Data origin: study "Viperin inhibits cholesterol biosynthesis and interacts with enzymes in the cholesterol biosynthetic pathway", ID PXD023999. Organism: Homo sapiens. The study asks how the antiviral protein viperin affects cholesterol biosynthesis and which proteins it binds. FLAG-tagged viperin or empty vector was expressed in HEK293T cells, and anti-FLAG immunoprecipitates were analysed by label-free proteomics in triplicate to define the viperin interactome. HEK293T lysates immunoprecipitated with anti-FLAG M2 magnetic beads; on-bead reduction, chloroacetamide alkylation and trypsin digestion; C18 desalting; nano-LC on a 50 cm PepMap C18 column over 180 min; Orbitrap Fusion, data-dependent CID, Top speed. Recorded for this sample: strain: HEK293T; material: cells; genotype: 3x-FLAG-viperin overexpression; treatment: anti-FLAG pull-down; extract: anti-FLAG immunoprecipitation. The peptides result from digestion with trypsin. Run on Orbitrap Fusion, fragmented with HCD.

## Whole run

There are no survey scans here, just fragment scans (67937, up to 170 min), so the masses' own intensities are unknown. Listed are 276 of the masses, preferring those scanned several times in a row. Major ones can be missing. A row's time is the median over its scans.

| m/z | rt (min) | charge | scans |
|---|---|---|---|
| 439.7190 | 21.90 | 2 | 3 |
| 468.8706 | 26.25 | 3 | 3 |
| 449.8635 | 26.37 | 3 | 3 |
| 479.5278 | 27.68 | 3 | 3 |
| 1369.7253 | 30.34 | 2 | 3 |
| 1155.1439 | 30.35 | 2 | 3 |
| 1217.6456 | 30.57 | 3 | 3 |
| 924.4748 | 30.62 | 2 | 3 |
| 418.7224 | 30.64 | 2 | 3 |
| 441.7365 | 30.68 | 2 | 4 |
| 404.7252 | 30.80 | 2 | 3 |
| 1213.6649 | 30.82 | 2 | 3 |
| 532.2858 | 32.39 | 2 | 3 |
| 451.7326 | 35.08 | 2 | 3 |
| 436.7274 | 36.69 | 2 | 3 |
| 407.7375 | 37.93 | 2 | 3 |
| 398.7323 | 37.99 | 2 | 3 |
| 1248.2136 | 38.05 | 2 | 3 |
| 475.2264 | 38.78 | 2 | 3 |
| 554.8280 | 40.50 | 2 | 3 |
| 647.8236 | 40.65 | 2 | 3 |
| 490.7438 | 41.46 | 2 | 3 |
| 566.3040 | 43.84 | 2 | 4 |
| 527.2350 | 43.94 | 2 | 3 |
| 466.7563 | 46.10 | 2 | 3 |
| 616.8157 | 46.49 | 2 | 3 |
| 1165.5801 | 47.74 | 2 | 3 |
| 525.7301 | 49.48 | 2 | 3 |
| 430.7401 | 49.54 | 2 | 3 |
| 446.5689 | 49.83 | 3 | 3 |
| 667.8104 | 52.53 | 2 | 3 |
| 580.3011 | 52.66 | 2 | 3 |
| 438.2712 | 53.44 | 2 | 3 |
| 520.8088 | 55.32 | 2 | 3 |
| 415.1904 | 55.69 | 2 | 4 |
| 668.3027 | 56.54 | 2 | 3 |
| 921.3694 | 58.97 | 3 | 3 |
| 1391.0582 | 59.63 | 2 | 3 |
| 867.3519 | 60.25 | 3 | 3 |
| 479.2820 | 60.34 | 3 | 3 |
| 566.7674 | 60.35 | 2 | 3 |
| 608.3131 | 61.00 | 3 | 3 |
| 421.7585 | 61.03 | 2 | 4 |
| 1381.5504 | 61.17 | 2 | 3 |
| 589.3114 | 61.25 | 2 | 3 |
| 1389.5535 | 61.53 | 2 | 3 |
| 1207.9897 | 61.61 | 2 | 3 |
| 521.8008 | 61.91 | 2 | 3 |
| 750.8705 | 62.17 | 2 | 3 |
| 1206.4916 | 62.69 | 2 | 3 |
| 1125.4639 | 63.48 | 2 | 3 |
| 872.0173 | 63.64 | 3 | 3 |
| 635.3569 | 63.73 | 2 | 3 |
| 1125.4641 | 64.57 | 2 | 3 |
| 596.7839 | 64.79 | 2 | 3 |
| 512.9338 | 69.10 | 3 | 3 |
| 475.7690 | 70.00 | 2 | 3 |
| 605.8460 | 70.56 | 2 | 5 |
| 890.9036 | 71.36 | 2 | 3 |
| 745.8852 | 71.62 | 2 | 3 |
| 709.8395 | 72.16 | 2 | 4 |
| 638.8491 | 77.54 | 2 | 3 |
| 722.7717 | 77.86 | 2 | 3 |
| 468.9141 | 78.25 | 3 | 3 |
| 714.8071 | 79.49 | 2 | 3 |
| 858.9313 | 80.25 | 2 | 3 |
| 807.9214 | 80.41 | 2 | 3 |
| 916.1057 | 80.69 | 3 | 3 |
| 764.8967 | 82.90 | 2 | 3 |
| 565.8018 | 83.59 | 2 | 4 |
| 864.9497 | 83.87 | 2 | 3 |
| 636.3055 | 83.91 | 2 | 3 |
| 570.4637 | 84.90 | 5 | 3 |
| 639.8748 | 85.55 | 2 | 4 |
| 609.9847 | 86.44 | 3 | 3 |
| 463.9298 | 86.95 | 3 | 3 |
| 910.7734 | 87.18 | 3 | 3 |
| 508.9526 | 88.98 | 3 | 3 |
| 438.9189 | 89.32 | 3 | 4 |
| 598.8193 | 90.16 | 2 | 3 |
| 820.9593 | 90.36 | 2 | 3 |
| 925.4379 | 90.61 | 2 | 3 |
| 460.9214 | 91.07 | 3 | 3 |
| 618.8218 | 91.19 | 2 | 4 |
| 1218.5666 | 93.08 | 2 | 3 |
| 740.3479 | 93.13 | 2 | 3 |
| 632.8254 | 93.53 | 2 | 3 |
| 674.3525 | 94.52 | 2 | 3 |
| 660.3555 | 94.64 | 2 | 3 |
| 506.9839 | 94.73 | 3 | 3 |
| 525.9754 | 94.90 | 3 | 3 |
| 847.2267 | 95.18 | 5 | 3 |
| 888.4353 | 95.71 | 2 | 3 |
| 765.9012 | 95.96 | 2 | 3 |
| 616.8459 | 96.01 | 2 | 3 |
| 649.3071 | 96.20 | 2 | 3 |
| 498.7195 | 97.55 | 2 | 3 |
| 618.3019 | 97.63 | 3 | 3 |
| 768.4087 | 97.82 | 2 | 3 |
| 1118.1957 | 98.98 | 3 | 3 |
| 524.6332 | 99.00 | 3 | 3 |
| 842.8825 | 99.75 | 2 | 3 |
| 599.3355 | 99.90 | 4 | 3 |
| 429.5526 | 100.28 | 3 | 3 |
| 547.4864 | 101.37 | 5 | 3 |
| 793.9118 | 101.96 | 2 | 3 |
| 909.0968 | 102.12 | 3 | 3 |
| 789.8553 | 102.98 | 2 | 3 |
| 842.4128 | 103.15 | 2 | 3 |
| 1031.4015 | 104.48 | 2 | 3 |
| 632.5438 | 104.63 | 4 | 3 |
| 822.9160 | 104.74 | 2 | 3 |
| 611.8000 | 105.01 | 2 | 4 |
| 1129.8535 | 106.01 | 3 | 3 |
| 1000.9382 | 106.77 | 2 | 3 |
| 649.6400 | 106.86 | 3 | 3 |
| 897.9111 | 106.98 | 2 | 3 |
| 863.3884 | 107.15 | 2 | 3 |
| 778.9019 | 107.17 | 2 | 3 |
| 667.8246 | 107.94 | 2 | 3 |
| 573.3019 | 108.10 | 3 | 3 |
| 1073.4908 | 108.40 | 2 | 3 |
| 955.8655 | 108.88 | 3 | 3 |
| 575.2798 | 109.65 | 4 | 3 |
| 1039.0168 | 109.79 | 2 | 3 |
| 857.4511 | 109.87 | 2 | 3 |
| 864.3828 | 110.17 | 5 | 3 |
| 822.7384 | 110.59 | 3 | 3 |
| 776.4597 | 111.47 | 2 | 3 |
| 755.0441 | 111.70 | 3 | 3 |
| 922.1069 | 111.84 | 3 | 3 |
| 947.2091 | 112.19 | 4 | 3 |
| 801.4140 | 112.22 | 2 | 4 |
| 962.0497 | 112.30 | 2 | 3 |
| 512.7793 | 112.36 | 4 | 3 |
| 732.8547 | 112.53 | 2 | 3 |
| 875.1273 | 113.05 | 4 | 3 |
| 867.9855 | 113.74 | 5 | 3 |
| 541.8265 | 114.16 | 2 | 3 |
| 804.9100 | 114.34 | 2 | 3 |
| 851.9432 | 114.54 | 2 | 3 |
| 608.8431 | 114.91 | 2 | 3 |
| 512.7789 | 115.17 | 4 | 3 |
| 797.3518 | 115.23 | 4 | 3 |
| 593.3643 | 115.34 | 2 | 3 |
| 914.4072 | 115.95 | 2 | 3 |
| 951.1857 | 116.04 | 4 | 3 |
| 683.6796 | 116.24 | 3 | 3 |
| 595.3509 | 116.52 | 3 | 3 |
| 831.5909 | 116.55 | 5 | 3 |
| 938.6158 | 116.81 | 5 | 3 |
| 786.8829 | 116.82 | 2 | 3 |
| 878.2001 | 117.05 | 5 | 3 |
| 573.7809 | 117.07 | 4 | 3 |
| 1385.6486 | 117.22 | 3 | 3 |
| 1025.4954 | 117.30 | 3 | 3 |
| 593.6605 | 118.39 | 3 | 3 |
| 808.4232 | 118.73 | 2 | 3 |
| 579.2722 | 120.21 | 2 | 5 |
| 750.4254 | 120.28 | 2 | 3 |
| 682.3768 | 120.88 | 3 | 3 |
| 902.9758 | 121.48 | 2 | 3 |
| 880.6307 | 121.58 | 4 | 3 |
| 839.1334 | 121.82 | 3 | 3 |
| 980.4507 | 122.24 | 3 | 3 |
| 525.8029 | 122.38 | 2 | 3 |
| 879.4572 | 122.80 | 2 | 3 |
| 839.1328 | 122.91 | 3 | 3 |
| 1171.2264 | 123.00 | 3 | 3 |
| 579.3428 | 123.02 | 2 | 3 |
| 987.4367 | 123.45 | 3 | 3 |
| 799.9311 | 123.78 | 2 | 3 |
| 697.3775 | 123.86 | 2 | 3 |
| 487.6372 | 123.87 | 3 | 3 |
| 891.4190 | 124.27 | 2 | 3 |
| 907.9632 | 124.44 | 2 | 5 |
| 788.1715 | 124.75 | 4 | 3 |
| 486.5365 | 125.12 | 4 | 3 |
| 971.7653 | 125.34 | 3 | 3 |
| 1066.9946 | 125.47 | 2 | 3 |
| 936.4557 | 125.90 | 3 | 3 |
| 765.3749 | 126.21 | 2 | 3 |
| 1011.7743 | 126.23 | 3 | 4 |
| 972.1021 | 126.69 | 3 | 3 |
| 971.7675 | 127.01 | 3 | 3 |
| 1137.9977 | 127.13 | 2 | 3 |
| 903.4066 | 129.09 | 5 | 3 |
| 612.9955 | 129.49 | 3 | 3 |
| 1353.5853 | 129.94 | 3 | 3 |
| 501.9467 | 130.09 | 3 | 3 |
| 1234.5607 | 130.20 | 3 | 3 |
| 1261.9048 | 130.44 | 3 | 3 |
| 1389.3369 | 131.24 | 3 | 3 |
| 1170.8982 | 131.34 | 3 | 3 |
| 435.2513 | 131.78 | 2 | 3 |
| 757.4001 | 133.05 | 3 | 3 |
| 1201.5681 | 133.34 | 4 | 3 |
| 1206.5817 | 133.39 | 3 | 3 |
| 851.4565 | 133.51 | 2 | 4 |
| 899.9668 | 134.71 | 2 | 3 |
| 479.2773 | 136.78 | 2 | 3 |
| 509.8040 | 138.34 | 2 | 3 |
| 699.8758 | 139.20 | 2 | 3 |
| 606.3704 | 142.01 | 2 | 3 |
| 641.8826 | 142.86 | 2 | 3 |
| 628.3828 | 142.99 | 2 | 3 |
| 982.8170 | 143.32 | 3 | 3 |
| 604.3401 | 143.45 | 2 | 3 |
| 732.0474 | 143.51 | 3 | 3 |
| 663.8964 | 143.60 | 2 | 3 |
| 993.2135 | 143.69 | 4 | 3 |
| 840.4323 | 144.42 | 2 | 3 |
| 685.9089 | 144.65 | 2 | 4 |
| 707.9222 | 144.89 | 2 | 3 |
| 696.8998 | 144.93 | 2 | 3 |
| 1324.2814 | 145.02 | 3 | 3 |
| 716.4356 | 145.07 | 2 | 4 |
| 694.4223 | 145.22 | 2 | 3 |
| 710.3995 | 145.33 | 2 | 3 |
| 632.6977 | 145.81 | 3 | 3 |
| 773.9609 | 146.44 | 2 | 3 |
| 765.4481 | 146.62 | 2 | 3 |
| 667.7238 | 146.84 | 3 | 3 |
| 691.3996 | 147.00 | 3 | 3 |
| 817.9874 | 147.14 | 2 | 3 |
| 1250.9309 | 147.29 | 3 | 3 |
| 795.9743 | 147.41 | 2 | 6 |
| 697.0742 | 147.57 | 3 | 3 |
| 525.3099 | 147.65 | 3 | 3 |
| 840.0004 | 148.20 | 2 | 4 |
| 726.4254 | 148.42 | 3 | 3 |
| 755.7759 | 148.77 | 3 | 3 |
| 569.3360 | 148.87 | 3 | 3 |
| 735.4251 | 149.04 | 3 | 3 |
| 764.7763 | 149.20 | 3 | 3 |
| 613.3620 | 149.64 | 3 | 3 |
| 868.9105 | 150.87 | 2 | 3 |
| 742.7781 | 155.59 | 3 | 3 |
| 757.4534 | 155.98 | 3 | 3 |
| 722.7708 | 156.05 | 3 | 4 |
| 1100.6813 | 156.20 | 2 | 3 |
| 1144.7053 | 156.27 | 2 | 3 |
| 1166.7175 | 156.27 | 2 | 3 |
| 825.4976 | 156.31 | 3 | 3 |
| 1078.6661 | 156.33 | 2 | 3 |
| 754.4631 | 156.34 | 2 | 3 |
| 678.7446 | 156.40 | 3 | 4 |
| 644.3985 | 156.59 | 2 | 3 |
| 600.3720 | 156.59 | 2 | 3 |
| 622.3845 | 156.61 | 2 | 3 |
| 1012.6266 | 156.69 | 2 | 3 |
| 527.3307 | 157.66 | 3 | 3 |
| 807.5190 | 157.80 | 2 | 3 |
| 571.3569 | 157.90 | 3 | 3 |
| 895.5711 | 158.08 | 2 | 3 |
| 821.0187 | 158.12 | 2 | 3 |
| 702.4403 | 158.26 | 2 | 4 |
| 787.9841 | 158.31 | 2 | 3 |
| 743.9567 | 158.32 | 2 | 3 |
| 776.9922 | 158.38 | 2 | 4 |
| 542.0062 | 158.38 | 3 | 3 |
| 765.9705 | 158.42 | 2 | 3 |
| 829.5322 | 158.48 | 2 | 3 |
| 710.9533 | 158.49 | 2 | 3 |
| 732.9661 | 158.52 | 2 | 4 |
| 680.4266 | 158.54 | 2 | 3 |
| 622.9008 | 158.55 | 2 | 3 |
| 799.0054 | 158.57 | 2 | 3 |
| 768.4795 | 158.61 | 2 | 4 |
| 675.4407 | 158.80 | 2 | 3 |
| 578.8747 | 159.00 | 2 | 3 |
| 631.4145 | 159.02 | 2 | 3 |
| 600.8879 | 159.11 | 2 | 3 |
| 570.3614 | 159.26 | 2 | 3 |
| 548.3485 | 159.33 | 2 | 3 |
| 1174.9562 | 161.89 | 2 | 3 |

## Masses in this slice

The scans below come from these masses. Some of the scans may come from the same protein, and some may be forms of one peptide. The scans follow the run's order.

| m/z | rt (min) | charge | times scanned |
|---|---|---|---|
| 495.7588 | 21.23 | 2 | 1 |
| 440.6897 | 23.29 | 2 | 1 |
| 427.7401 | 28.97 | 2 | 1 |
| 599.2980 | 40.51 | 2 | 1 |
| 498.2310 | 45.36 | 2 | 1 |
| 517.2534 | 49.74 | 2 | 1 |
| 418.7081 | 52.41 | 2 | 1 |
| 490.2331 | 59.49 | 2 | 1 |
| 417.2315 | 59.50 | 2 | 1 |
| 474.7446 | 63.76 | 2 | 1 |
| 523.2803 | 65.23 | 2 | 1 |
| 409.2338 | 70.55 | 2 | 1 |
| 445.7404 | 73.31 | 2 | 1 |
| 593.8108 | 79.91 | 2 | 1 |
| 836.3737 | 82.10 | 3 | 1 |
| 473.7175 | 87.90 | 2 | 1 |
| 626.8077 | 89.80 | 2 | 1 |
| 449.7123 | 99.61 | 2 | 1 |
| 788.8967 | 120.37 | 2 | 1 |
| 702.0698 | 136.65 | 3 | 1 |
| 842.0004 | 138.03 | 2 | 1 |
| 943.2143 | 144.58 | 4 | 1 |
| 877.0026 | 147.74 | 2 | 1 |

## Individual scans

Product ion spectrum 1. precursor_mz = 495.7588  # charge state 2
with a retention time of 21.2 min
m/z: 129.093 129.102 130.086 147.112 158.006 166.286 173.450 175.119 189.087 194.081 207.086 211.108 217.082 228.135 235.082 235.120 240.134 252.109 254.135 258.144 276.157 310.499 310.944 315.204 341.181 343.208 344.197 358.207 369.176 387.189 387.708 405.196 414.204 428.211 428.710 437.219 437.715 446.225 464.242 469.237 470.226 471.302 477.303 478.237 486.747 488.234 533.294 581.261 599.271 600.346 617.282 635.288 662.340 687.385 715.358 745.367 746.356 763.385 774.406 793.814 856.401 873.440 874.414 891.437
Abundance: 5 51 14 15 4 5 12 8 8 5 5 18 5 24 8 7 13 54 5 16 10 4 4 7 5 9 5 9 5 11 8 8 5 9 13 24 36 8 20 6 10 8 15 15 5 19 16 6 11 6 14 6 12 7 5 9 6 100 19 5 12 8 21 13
Candidate: VQTEKEEK
Conf.: confident, 99%
Protein: Pre-mRNA-processing factor 40 homolog A (PRPF40A, O75400)
Peak assignments:
y1-H2O 129.102
y1-NH3 130.086
y1 147.112
b2-NH3 211.108
b2 228.135
y2-H2O 258.144
y2 276.157
y3-H2O 387.189
y3 405.196
y7-H2O++ 437.219
y7-NH3++ 437.715
y7++ 446.225
precursor-H2O++ 486.747
int. TEKE 488.234
y4 533.294
y5 662.340
b6 715.358
y6-H2O 745.367
y6-NH3 746.356
y6 763.385
y7-H2O 873.440
y7-NH3 874.414
y7 891.437

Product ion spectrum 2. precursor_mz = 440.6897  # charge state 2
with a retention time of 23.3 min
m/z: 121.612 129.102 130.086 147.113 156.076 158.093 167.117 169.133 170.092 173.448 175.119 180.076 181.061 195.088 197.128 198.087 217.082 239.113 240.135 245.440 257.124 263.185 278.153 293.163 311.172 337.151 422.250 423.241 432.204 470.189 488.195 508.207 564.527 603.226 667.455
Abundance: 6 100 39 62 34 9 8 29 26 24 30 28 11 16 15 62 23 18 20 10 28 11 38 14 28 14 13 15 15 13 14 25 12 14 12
Candidate: DEKDDMK
Conf.: probable, 95%
Protein: Protein LLP homolog (LLPH, Q9BRT6)
Peak assignments:
y1-H2O 129.102
y1-NH3 130.086
y1 147.113
a2 217.082
y2 278.153
b4-H2O 470.189
b4 488.195
y4 508.207
b5 603.226

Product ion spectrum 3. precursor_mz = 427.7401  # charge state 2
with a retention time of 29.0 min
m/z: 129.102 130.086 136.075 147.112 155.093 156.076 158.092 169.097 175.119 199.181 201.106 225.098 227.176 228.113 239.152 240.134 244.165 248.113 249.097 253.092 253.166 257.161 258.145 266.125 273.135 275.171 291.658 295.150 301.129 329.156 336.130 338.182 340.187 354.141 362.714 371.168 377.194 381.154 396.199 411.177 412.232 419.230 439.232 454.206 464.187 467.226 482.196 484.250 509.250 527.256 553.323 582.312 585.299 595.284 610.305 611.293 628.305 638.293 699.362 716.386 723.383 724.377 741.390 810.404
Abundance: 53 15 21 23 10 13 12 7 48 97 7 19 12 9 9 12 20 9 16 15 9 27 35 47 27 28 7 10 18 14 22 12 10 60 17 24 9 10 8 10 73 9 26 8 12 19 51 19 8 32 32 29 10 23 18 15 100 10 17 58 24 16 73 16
Candidate: ILTDHQK
Conf.: confident, 99%
Protein: Telomere-associated protein RIF1 (RIF1, Q5UIP0)
Peak assignments:
y1-H2O 129.102
y1-NH3 130.086
y1 147.112
a2 199.181
b2 227.176
y2-H2O 257.161
y2-NH3 258.145
y2 275.171
int. TDH-H2O 336.130
int. TDH 354.141
int. DHQ 381.154
y3 412.232
precursor-NH3++ 419.230
int. LTDH 467.226
int. TDHQ 482.196
y4-H2O 509.250
y4 527.256
y5-H2O 610.305
y5 628.305
y6-H2O 723.383
y6 741.390

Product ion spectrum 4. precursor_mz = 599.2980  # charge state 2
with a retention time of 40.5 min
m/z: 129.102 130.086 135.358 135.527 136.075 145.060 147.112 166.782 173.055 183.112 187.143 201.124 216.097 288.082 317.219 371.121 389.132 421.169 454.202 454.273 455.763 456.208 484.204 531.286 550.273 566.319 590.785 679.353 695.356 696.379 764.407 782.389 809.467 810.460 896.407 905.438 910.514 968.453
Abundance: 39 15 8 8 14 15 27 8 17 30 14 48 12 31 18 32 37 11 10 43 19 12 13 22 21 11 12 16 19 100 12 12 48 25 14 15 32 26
Candidate: DGDTLNQHGIK
Conf.: confident, 99%
Protein: Ubiquilin-4 (UBQLN4, Q9NRR5)
Peak assignments:
y1-H2O 129.102
y1-NH3 130.086
a2 145.060
y1 147.112
b2 173.055
b3 288.082
y3 317.219
b4-H2O 371.121
b4 389.132
y4 454.273
y8++ 455.763
b5-H2O 484.204
precursor-NH3++ 590.785
y6-NH3 679.353
y6 696.379
y7 809.467
y8 910.514

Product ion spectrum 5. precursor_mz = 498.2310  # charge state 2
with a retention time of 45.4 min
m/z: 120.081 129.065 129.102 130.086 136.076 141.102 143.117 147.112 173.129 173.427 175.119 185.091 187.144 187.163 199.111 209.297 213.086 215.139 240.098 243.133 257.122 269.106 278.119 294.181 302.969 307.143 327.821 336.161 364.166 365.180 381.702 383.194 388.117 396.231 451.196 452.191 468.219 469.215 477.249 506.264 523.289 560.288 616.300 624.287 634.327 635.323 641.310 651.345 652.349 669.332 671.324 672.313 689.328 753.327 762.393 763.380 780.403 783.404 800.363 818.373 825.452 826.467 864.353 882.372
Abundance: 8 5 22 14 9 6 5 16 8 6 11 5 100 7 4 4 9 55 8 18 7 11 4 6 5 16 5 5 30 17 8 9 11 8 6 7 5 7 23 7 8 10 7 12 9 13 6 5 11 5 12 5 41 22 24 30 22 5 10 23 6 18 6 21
Candidate: LEEM(ox)LGC(cam)K
Conf.: confident, 99%
Protein: Dihydroxyacetone phosphate acyltransferase (GNPAT, O15228)
Peak assignments:
y1-H2O 129.102
y1-NH3 130.086
y1 147.112
a2 215.139
b2 243.133
y2 307.143
y3 364.166
y4 477.249
y5-CH4SO 560.288
y5 624.287
b6 689.328
y6 753.327
y7-CH4SO 818.373
y7-H2O 864.353
y7 882.372

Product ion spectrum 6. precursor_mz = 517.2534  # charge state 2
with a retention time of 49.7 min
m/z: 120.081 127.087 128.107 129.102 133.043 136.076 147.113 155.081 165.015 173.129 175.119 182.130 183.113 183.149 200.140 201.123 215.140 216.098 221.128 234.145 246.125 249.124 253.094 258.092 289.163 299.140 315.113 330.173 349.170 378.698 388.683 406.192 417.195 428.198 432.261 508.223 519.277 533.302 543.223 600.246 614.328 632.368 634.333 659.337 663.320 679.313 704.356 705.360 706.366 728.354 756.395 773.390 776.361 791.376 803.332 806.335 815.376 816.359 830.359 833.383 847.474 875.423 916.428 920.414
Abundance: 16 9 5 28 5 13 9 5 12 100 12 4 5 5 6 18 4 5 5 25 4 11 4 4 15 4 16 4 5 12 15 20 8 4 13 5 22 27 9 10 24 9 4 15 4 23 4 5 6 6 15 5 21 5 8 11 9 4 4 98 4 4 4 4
Candidate: TVGPC(cam)LGDSK
Conf.: confident, 99%
Protein: Telomere-associated protein RIF1 (RIF1, Q5UIP0)
Peak assignments:
int. GP-CO 127.087
y1-H2O 129.102
imm(C(cam)) 133.043
y1 147.113
int. GP 155.081
a2 173.129
b2-H2O 183.113
b2 201.123
y2 234.145
int. PC(cam) 258.092
int. GPC(cam) 315.113
y3 349.170
y7++ 388.683
y4 406.192
y8++ 417.195
int. GPC(cam)L 428.198
y5 519.277
int. PC(cam)LGD 543.223
y6 679.313
y7 776.361
y8-H2O 815.376
y8-NH3 816.359
y8 833.383

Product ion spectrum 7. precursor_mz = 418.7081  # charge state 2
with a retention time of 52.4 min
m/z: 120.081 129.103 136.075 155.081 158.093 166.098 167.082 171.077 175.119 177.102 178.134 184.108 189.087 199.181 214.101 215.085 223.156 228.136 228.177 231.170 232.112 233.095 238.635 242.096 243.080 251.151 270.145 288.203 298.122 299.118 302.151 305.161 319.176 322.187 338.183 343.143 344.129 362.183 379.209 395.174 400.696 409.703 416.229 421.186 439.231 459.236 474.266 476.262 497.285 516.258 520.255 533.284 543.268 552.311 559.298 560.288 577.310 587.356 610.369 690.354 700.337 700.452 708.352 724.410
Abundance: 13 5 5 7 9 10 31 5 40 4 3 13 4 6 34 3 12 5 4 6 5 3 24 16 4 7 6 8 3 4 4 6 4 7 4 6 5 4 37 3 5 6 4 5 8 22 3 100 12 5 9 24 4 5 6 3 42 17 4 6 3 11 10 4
Candidate: QMTPGFR
Conf.: confident, 99%
Protein: Dihydroxyacetone phosphate acyltransferase (GNPAT, O15228)
Peak assignments:
imm(F) 120.081
int. PG 155.081
y1-NH3 158.093
y1 175.119
int. MT-H2O 215.085
a2 232.112
int. MT 233.095
y4++ 238.635
b2-H2O 242.096
b2-NH3 243.080
int. PGF 302.151
y2-NH3 305.161
y2 322.187
b3-H2O 343.143
b3-NH3 344.129
y3-NH3 362.183
y3 379.209
precursor-H2O++ 409.703
y4-NH3 459.236
y4 476.262
y5-H2O 559.298
y5-NH3 560.288
y5 577.310
y6 708.352

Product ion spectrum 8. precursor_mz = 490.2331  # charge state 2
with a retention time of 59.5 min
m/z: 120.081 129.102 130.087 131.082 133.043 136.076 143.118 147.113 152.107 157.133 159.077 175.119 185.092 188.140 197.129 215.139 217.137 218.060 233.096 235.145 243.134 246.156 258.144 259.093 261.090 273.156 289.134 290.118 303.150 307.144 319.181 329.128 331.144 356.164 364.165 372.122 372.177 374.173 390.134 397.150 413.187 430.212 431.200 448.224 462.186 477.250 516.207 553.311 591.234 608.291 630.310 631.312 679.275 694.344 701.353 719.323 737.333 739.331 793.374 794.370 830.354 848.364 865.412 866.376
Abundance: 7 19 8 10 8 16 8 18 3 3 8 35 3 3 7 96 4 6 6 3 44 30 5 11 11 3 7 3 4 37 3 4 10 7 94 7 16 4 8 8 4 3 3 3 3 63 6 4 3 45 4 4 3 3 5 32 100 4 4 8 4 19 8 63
Against scan 5, the neutral mass is about 16.00 Da lighter. Recurring here: that scan's b2, y1, y2, y3 and y4. Shifted by that mass: scan 5's y5 to 608.291, y6 to 737.333, y7 to 866.376.
Candidate: LEEMLGC(cam)K
Conf.: confident, 99%
Protein: Dihydroxyacetone phosphate acyltransferase (GNPAT, O15228)
Peak assignments:
y1-H2O 129.102
y1-NH3 130.087
imm(C(cam)) 133.043
y1 147.113
a2 215.139
int. GC(cam) 218.060
int. EM-CO 233.096
b2 243.134
int. EE 259.093
int. EM 261.090
y2-H2O 289.134
y2-NH3 290.118
y2 307.144
int. LGC(cam) 331.144
int. EML-H2O 356.164
y3 364.165
int. EEM-H2O 372.122
b3 372.177
int. EML 374.173
int. EEM 390.134
int. MLGC(cam) 462.186
y4 477.250
y5 608.291
y6-H2O 719.323
y6 737.333
y7-H2O 848.364
y7 866.376

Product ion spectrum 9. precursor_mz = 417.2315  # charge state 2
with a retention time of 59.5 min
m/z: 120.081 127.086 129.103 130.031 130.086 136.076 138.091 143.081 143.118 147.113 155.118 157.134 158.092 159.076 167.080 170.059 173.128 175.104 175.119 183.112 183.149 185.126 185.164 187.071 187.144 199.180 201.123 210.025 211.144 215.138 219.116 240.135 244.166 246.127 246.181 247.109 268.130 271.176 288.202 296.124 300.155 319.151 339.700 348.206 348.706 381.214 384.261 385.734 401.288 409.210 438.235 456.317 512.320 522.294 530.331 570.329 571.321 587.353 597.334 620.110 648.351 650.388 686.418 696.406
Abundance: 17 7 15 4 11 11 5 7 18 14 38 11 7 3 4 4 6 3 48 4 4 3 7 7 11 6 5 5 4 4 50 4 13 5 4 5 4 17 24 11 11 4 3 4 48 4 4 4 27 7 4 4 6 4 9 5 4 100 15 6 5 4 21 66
Candidate: M(ox)VGELLR
Conf.: confident, 99%
Protein: Dihydroxyacetone phosphate acyltransferase (GNPAT, O15228)
Peak assignments:
y1-NH3 158.092
int. GE-CO 159.076
y1 175.119
b2-CH4SO 183.112
int. GE 187.071
a2 219.116
b3-CH4SO 240.135
b2 247.109
y2-NH3 271.176
y2 288.202
int. GEL 300.155
y3-NH3 384.261
y3 401.288
y4-H2O 512.320
y4 530.331
y5-NH3 570.329
y5 587.353
y6 686.418

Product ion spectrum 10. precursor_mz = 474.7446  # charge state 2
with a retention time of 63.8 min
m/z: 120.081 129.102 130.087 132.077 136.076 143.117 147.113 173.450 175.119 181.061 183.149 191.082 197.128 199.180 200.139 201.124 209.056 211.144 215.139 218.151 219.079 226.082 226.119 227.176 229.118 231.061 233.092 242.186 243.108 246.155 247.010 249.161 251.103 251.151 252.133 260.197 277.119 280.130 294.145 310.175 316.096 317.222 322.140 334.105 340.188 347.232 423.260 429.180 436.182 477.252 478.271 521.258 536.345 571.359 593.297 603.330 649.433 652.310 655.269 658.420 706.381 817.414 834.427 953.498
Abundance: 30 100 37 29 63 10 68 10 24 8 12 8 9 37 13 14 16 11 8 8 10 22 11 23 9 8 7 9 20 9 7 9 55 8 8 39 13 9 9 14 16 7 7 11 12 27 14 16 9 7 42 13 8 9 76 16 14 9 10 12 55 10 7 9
Candidate: NQIDMSLK
Conf.: confident, 99%
Protein: Glomulin (GLMN, Q92990)
Peak assignments:
y1-H2O 129.102
y1-NH3 130.087
y1 147.113
b2-NH3 226.082
y2-H2O 242.186
b2 243.108
y2 260.197
int. DMS-H2O 316.096
int. DMS 334.105
y3 347.232
y4 478.271
y5 593.297
y6 706.381
y7-NH3 817.414

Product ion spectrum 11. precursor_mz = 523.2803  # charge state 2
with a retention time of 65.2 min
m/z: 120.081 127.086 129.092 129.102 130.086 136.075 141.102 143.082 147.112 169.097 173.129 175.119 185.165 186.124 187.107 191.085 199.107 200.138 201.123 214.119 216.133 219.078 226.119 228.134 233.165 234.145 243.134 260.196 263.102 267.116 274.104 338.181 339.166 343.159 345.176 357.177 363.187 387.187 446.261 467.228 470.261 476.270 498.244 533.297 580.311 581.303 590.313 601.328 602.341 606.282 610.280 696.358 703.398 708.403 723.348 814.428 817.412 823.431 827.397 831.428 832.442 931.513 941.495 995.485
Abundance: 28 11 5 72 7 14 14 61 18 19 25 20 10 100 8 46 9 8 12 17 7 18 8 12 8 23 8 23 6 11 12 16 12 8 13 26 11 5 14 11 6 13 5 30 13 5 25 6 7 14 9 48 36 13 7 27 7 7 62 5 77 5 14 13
Candidate: NVEINLESK
Conf.: confident, 99%
Protein: Telomere-associated protein RIF1 (RIF1, Q5UIP0)
Peak assignments:
y1-H2O 129.102
y1-NH3 130.086
y1 147.112
a2 186.124
b2 214.119
y2-H2O 216.133
y2 234.145
int. EIN-H2O 339.166
b3 343.159
y3-H2O 345.176
int. EIN 357.177
y3 363.187
int. EINL 470.261
y4 476.270
y5 590.313
y6 703.398
y7-H2O 814.428
y7 832.442
y8 931.513

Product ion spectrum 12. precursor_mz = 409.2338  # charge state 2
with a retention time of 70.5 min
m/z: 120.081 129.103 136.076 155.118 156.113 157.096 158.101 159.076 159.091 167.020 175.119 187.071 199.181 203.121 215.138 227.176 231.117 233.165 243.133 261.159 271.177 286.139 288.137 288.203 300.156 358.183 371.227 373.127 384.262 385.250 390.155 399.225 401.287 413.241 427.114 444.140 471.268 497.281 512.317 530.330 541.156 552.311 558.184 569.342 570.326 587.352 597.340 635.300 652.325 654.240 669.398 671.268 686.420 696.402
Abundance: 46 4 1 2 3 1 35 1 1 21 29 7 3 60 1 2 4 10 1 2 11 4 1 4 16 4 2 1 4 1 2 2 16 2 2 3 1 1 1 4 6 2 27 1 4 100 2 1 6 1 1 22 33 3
Compared with scan 9, the neutral mass is about 16.00 Da lighter. Shared peaks include scan 9's y1, y2, y3, y4, y5 and y6. Shifted by that mass: scan 9's b2 to 231.117.
Candidate: MVGELLR
Conf.: confident, 99%
Protein: Dihydroxyacetone phosphate acyltransferase (GNPAT, O15228)
Peak assignments:
int. VG-CO 129.103
int. VG 157.096
int. GE-CO 159.076
y1 175.119
int. GE 187.071
int. LL-CO 199.181
a2 203.121
int. EL-CO 215.138
int. LL 227.176
b2 231.117
int. EL 243.133
y2-NH3 271.177
int. VGE 286.139
b3 288.137
y2 288.203
int. GEL 300.156
y3-NH3 384.262
int. VGEL 399.225
y3 401.287
int. GELL 413.241
y4-H2O 512.317
y4 530.330
y5-H2O 569.342
y5-NH3 570.326
y5 587.352
y6-NH3 669.398
y6 686.420

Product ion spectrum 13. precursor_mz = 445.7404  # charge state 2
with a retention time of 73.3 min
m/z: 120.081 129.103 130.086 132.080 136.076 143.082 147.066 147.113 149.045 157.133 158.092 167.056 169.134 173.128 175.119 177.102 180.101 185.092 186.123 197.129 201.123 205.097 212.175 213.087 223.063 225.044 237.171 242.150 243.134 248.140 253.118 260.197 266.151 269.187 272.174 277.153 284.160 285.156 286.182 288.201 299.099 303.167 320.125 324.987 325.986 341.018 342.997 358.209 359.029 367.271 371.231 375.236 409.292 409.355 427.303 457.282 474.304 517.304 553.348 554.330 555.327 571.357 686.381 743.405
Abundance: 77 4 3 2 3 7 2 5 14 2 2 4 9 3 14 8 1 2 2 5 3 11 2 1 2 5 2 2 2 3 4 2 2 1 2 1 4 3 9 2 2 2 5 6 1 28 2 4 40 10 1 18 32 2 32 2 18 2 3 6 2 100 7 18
Candidate: FGDPVSLR
Conf.: confident, 99%
Protein: Dihydroxyacetone phosphate acyltransferase (GNPAT, O15228)
Peak assignments:
imm(F) 120.081
y1-NH3 158.092
int. PV-CO 169.134
int. SL-CO 173.128
y1 175.119
a2 177.102
int. DP-CO 185.092
int. PV 197.129
int. SL 201.123
b2 205.097
int. DP 213.087
int. PVS-H2O 266.151
int. PVS 284.160
y5++ 286.182
y2 288.201
b3 320.125
y3-NH3 358.209
y3 375.236
y4 474.304
y5-H2O 553.348
y5-NH3 554.330
y5 571.357
y6 686.381
y7 743.405

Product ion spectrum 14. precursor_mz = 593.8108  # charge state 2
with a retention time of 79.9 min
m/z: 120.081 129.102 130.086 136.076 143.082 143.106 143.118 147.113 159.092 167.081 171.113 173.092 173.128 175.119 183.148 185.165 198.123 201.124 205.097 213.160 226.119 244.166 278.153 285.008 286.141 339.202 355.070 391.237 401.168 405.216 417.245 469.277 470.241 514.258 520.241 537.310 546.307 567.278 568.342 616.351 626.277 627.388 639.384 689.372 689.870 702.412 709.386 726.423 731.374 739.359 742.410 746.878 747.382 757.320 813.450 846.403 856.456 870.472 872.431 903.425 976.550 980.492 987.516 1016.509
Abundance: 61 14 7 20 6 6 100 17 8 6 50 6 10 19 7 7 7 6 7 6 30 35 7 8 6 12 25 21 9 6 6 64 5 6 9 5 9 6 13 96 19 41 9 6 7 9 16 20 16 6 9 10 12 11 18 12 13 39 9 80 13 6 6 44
Candidate: AVLGDDPQLMK
Conf.: confident, 99%
Protein: TAF6-like RNA polymerase II p300/CBP-associated factor-associated factor 65 kDa subunit 6L (TAF6L, Q9Y6J9)
Peak assignments:
y1-H2O 129.102
y1-NH3 130.086
a2 143.118
y1 147.113
b2 171.113
y2 278.153
int. LGD 286.141
int. PQL 339.202
y3 391.237
int. LGDD 401.168
int. PQLM 470.241
y5 616.351
y6 731.374
y7 846.403
y8 903.425
y9 1016.509
Further peaks fit a co-eluting peptide: GIFGSSAVPQPK, 2+, precursor 594.32. Ions: y2 244.166, y4 469.277, y5 568.342, y6 639.384, y8 813.450, y9 870.472

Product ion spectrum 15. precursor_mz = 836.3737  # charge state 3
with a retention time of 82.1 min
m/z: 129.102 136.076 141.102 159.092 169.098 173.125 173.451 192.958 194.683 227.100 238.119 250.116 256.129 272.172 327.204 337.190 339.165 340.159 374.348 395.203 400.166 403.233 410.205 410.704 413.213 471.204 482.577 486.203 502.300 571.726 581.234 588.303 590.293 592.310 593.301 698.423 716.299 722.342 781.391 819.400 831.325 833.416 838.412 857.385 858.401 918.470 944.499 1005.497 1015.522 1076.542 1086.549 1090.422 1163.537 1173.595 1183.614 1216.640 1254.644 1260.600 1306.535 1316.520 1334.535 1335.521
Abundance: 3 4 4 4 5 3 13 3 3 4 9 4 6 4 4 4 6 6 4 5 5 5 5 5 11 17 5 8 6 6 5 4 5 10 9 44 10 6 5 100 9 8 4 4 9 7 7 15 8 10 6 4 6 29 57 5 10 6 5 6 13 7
Candidate: ERDWEN(deam)GSNASSPASVPEYTGPR
Conf.: possible, 40%
Protein: Calmodulin-regulated spectrin-associated protein 3 (CAMSAP3, Q9P1Y5), if the peptide is right
Peak assignments:
imm(Y) 136.076
int. PA-CO 141.102
imm(W) 159.092
int. PA 169.098
int. SPA-H2O 238.119
int. SPA 256.129
y2 272.172
y7++ 410.205
y4-NH3 413.213
b10-H2O++ 571.726
y5 593.301
b5 716.299
y6 722.342
y7 819.400
b6 831.325
y8 918.470
y9 1005.497
y10 1076.542
y11 1173.595
y12 1260.600
a12 1306.535
b12-H2O 1316.520
b12 1334.535

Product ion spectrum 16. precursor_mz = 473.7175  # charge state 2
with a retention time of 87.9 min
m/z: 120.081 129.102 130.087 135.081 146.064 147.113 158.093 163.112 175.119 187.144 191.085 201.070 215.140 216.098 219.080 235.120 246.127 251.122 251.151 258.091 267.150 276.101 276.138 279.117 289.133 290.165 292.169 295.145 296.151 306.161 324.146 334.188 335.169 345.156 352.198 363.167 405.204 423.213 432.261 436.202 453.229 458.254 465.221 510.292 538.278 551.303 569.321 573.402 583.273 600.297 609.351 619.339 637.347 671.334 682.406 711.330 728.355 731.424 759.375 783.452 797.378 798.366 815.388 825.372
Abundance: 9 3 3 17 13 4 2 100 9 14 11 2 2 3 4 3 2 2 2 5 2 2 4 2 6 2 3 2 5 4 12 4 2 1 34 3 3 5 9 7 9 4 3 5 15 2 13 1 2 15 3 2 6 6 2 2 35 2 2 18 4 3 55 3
Candidate: MSGAFFMR
Conf.: confident, 99%
Protein: Dihydroxyacetone phosphate acyltransferase (GNPAT, O15228)
Peak assignments:
imm(F) 120.081
y1-NH3 158.093
y1 175.119
a2 191.085
b2-H2O 201.070
int. SGA 216.098
b2 219.080
b3-H2O 258.091
b3 276.101
y2-NH3 289.133
y2 306.161
int. SGAF 363.167
y3-NH3 436.202
y3 453.229
y4-NH3 583.273
y4 600.297
y5 671.334
y6-NH3 711.330
y6 728.355
y7-H2O 797.378
y7-NH3 798.366
y7 815.388

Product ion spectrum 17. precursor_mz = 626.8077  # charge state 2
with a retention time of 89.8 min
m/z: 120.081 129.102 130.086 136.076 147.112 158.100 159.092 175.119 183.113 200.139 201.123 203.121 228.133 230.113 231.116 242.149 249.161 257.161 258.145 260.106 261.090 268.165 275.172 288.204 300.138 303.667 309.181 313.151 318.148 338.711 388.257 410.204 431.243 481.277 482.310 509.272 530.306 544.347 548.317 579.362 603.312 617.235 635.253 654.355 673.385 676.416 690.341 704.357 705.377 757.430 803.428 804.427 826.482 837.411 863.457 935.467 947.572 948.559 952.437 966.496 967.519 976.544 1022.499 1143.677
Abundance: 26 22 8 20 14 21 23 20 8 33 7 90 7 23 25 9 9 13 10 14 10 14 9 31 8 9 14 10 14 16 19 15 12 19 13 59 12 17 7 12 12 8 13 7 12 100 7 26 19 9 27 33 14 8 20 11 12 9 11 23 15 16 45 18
Candidate: MVSMMEGVIQK
Conf.: confident, 99%
Protein: Afadin (AFDN, P55196)
Peak assignments:
y1-H2O 129.102
y1-NH3 130.086
y1 147.112
a2 203.121
b2 231.116
y2-H2O 257.161
y2-NH3 258.145
y2 275.172
b3-H2O 300.138
b3 318.148
y3 388.257
y5 544.347
y6 673.385
y7 804.427
y8 935.467
y9 1022.499
Further peaks fit a co-eluting peptide: NLPPSGAVPVTGIPPHVVK, 3+, precursor 627.03. Ions: b2 228.133, y4 482.310, b5 509.272, y5 579.362, y6 676.416, y9 947.572

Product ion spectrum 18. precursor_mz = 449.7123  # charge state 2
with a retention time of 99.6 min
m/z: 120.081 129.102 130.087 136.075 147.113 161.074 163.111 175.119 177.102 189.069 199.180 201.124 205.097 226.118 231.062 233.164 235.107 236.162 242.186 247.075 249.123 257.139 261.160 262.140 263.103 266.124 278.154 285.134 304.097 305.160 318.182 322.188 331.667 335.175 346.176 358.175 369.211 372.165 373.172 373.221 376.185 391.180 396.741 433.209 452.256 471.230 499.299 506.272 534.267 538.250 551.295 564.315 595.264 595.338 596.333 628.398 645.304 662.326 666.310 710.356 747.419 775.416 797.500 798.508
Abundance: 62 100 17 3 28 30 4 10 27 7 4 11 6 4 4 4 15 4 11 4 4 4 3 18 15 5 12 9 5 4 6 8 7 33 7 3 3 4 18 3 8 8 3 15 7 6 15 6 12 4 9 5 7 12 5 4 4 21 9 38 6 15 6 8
Candidate: GMDFLGMK
Conf.: confident, 98%
Protein: Dihydroxyacetone phosphate acyltransferase (GNPAT, O15228)
Peak assignments:
imm(F) 120.081
y1-H2O 129.102
y1-NH3 130.087
y1 147.113
a2 161.074
b2 189.069
y2 278.154
b3 304.097
int. FLG 318.182
y3 335.175
int. DFL 376.185
int. DFLG 433.209
y6 710.356

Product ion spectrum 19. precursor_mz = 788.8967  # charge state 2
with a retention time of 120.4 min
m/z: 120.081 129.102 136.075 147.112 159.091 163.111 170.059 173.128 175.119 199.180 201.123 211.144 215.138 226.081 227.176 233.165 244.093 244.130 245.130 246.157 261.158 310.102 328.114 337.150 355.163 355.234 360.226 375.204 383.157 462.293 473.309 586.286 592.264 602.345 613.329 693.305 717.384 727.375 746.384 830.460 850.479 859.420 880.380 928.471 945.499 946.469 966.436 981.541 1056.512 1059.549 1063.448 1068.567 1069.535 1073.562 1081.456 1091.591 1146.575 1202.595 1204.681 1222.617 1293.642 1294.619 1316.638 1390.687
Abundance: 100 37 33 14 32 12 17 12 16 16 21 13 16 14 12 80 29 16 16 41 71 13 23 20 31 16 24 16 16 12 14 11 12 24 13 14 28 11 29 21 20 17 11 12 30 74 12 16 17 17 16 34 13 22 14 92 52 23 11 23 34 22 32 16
Candidate: FLNEQDLDELVNK
Conf.: confident, 99%
Protein: Zinc fingers and homeoboxes protein 1 (ZHX1, Q9UKY1)
Peak assignments:
imm(F) 120.081
y1-H2O 129.102
y1 147.112
a2 233.165
y2-NH3 244.130
b2 261.158
y3 360.226
b3 375.204
y4 473.309
y5 602.345
y6 717.384
y7 830.460
y8-NH3 928.471
y8 945.499
y9-NH3 1056.512
y9 1073.562
y10 1202.595
b11 1316.638

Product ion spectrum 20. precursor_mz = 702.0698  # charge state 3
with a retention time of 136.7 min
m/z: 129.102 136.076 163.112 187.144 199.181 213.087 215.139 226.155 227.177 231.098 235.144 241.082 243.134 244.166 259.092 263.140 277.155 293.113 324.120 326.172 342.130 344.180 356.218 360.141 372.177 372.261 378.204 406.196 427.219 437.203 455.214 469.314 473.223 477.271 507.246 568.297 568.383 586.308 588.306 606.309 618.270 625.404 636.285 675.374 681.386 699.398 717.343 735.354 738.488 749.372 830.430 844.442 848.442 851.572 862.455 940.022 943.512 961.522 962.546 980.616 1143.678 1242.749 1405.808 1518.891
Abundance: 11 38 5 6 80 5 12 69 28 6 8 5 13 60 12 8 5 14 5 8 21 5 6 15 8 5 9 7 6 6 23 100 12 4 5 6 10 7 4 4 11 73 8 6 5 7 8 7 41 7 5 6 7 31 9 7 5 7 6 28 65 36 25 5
Candidate: ILEETLYVYELLGVPKPK
Conf.: confident, 99%
Protein: Dihydroxyacetone phosphate acyltransferase (GNPAT, O15228)
Peak assignments:
y1-H2O 129.102
imm(Y) 136.076
int. TL-CO 187.144
a2 199.181
int. ET-H2O 213.087
int. TL 215.139
y2-H2O 226.155
b2 227.177
int. ET 231.098
int. YV-CO 235.144
int. EE-H2O 241.082
int. LE 243.134
y2 244.166
int. EE 259.092
int. YV 263.140
int. LY 277.155
int. YE 293.113
int. ETL-H2O 326.172
int. EET-H2O 342.130
int. ETL 344.180
b3 356.218
int. EET 360.141
int. LEE 372.177
y3 372.261
int. TLY 378.204
int. YEL 406.196
y4 469.314
int. LEET 473.223
int. TLYV 477.271
int. ETLY 507.246
b5-H2O 568.297
y5 568.383
b5 586.308
y6 625.404
b6-H2O 681.386
b6 699.398
y7 738.488
b7-H2O 844.442
y8 851.572
b7 862.455
b8-H2O 943.512
b8 961.522
y9 980.616
y10 1143.678
y11 1242.749
y12 1405.808
y13 1518.891

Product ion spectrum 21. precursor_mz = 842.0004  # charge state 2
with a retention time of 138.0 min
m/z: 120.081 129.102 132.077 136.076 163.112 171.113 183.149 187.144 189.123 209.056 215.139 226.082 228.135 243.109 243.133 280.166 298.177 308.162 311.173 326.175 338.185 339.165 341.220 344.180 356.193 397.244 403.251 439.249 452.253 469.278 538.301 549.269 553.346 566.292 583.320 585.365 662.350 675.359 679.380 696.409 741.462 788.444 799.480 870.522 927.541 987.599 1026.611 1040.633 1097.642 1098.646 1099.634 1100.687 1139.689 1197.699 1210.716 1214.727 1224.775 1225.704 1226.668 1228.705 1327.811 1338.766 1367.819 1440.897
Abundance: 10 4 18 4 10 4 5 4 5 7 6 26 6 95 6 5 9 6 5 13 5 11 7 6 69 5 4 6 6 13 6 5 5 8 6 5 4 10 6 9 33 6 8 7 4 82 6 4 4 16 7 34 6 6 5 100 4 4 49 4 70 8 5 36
Candidate: NQLLNIFVRPSLVAV
Conf.: confident, 99%
Protein: Dihydroxyacetone phosphate acyltransferase (GNPAT, O15228)
Peak assignments:
imm(F) 120.081
y2-H2O 171.113
y2 189.123
b2-NH3 226.082
int. LN 228.135
b2 243.109
int. PSL-H2O 280.166
int. PSL 298.177
b3-H2O 338.185
b3-NH3 339.165
int. LLN 341.220
b3 356.193
int. PSLV 397.244
b4-NH3 452.253
b4 469.278
b5-NH3 566.292
b5 583.320
y6 585.365
b6-NH3 679.380
b6 696.409
y7 741.462
y9 987.599
b9 1098.646
y10 1100.687
y11-NH3 1197.699
y11 1214.727
y12 1327.811
y13 1440.897

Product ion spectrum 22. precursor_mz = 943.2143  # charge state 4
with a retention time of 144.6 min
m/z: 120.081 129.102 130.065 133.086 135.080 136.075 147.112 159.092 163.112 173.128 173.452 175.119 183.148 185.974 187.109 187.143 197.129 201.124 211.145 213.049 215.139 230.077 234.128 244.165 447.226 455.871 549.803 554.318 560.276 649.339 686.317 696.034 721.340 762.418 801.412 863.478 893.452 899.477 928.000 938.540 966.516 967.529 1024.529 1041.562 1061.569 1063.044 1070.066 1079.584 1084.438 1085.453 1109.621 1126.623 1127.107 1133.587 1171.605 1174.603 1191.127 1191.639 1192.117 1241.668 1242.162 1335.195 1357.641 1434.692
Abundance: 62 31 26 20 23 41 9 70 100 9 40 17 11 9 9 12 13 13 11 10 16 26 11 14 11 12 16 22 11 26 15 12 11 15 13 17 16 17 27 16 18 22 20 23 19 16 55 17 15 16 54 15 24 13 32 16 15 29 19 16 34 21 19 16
Candidate: DNENDNQTGLWTELGNIENNFLKPLHIGLNMSK isolated at M+1
Conf.: probable, 90%
Protein: Glomulin (GLMN, Q92990)
Peak assignments:
imm(F) 120.081
y1-H2O 129.102
y1 147.112
imm(W) 159.092
b2-NH3 213.049
b2 230.077
y6 649.339
y7 762.418
y15++ 863.478
y8 899.477
y16++ 928.000
y18++ 1041.562
y19-NH3++ 1061.569
y19++ 1070.066
b10-NH3 1084.438
y10 1109.621
y20++ 1126.623
y21++ 1191.127
y21++ isotope 1191.639
y22++ 1241.668
y22++ isotope 1242.162

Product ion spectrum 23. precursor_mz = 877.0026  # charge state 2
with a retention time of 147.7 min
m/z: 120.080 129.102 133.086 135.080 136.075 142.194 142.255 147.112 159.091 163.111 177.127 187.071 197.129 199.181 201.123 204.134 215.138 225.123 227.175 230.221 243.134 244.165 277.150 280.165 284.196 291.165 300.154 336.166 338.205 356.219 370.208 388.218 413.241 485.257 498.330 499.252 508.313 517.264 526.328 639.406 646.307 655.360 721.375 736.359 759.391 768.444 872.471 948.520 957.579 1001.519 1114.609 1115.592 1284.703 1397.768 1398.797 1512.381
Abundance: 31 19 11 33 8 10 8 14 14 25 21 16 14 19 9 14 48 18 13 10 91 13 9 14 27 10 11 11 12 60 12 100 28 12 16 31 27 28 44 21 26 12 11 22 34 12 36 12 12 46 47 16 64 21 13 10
Candidate: ELLLGLLELIEEPSGK
Conf.: confident, 99%
Protein: Glomulin (GLMN, Q92990)
Peak assignments:
y1-H2O 129.102
y1 147.112
int. LL-CO 199.181
y2 204.134
a2 215.138
b2-H2O 225.123
int. LL 227.175
b2 243.134
int. LLG 284.196
y3 291.165
b3-H2O 338.205
b3 356.219
y4-H2O 370.208
y4 388.218
int. GLLE 413.241
int. ELIE 485.257
a5 498.330
y5-H2O 499.252
b5-H2O 508.313
y5 517.264
b5 526.328
b6 639.406
y6 646.307
y7 759.391
y8 872.471
y9 1001.519
y10 1114.609
y12 1284.703
y13 1397.768

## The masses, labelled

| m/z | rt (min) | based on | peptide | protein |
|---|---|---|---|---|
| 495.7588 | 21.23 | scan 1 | VQTEKEEK | PRPF40A |
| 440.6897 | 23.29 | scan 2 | DEKDDMK | LLPH |
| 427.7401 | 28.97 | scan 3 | ILTDHQK | RIF1 |
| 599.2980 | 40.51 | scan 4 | DGDTLNQHGIK | UBQLN4 |
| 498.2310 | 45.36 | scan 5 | LEEM(ox)LGC(cam)K | GNPAT |
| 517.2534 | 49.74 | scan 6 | TVGPC(cam)LGDSK | RIF1 |
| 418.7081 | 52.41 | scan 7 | QMTPGFR | GNPAT |
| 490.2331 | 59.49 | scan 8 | LEEMLGC(cam)K | GNPAT |
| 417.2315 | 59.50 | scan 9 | M(ox)VGELLR | GNPAT |
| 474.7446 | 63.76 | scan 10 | NQIDMSLK | GLMN |
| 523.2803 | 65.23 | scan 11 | NVEINLESK | RIF1 |
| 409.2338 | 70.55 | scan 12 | MVGELLR | GNPAT |
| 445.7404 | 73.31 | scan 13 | FGDPVSLR | GNPAT |
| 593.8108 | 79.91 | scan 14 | AVLGDDPQLMK | TAF6L |
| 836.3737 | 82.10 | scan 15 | ERDWEN(deam)GSNASSPASVPEYTGPR (only a guess) | CAMSAP3, if the peptide is right |
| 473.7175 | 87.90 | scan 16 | MSGAFFMR | GNPAT |
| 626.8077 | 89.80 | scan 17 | MVSMMEGVIQK | AFDN |
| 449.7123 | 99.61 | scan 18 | GMDFLGMK | GNPAT |
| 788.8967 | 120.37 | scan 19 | FLNEQDLDELVNK | ZHX1 |
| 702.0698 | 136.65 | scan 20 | ILEETLYVYELLGVPKPK | GNPAT |
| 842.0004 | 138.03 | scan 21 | NQLLNIFVRPSLVAV | GNPAT |
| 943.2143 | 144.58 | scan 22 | DNENDNQTGLWTELGNIENNFLKPLHIGLNMSK isolated at M+1 | GLMN |
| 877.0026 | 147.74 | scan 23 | ELLLGLLELIEEPSGK | GLMN |

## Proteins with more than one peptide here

- Scans 3, 6 and 11: 3 peptides of Telomere-associated protein RIF1 (RIF1, Q5UIP0). These scans cover residues 1063-1069, 1377-1385 and 1861-1870 of its 2472 residues.
- Scans 5, 7, 8, 9, 12, 13, 16, 18, 20 and 21: 8 peptides of Dihydroxyacetone phosphate acyltransferase (GNPAT, O15228). These scans cover residues 188-210, 287-304, 328-335, 483-497, 500-506 and 662-669 of its 680 residues.
- Scans 10, 22 and 23: 3 peptides of Glomulin (GLMN, Q92990). These scans cover residues 101-116, 426-433 and 485-517 of its 594 residues.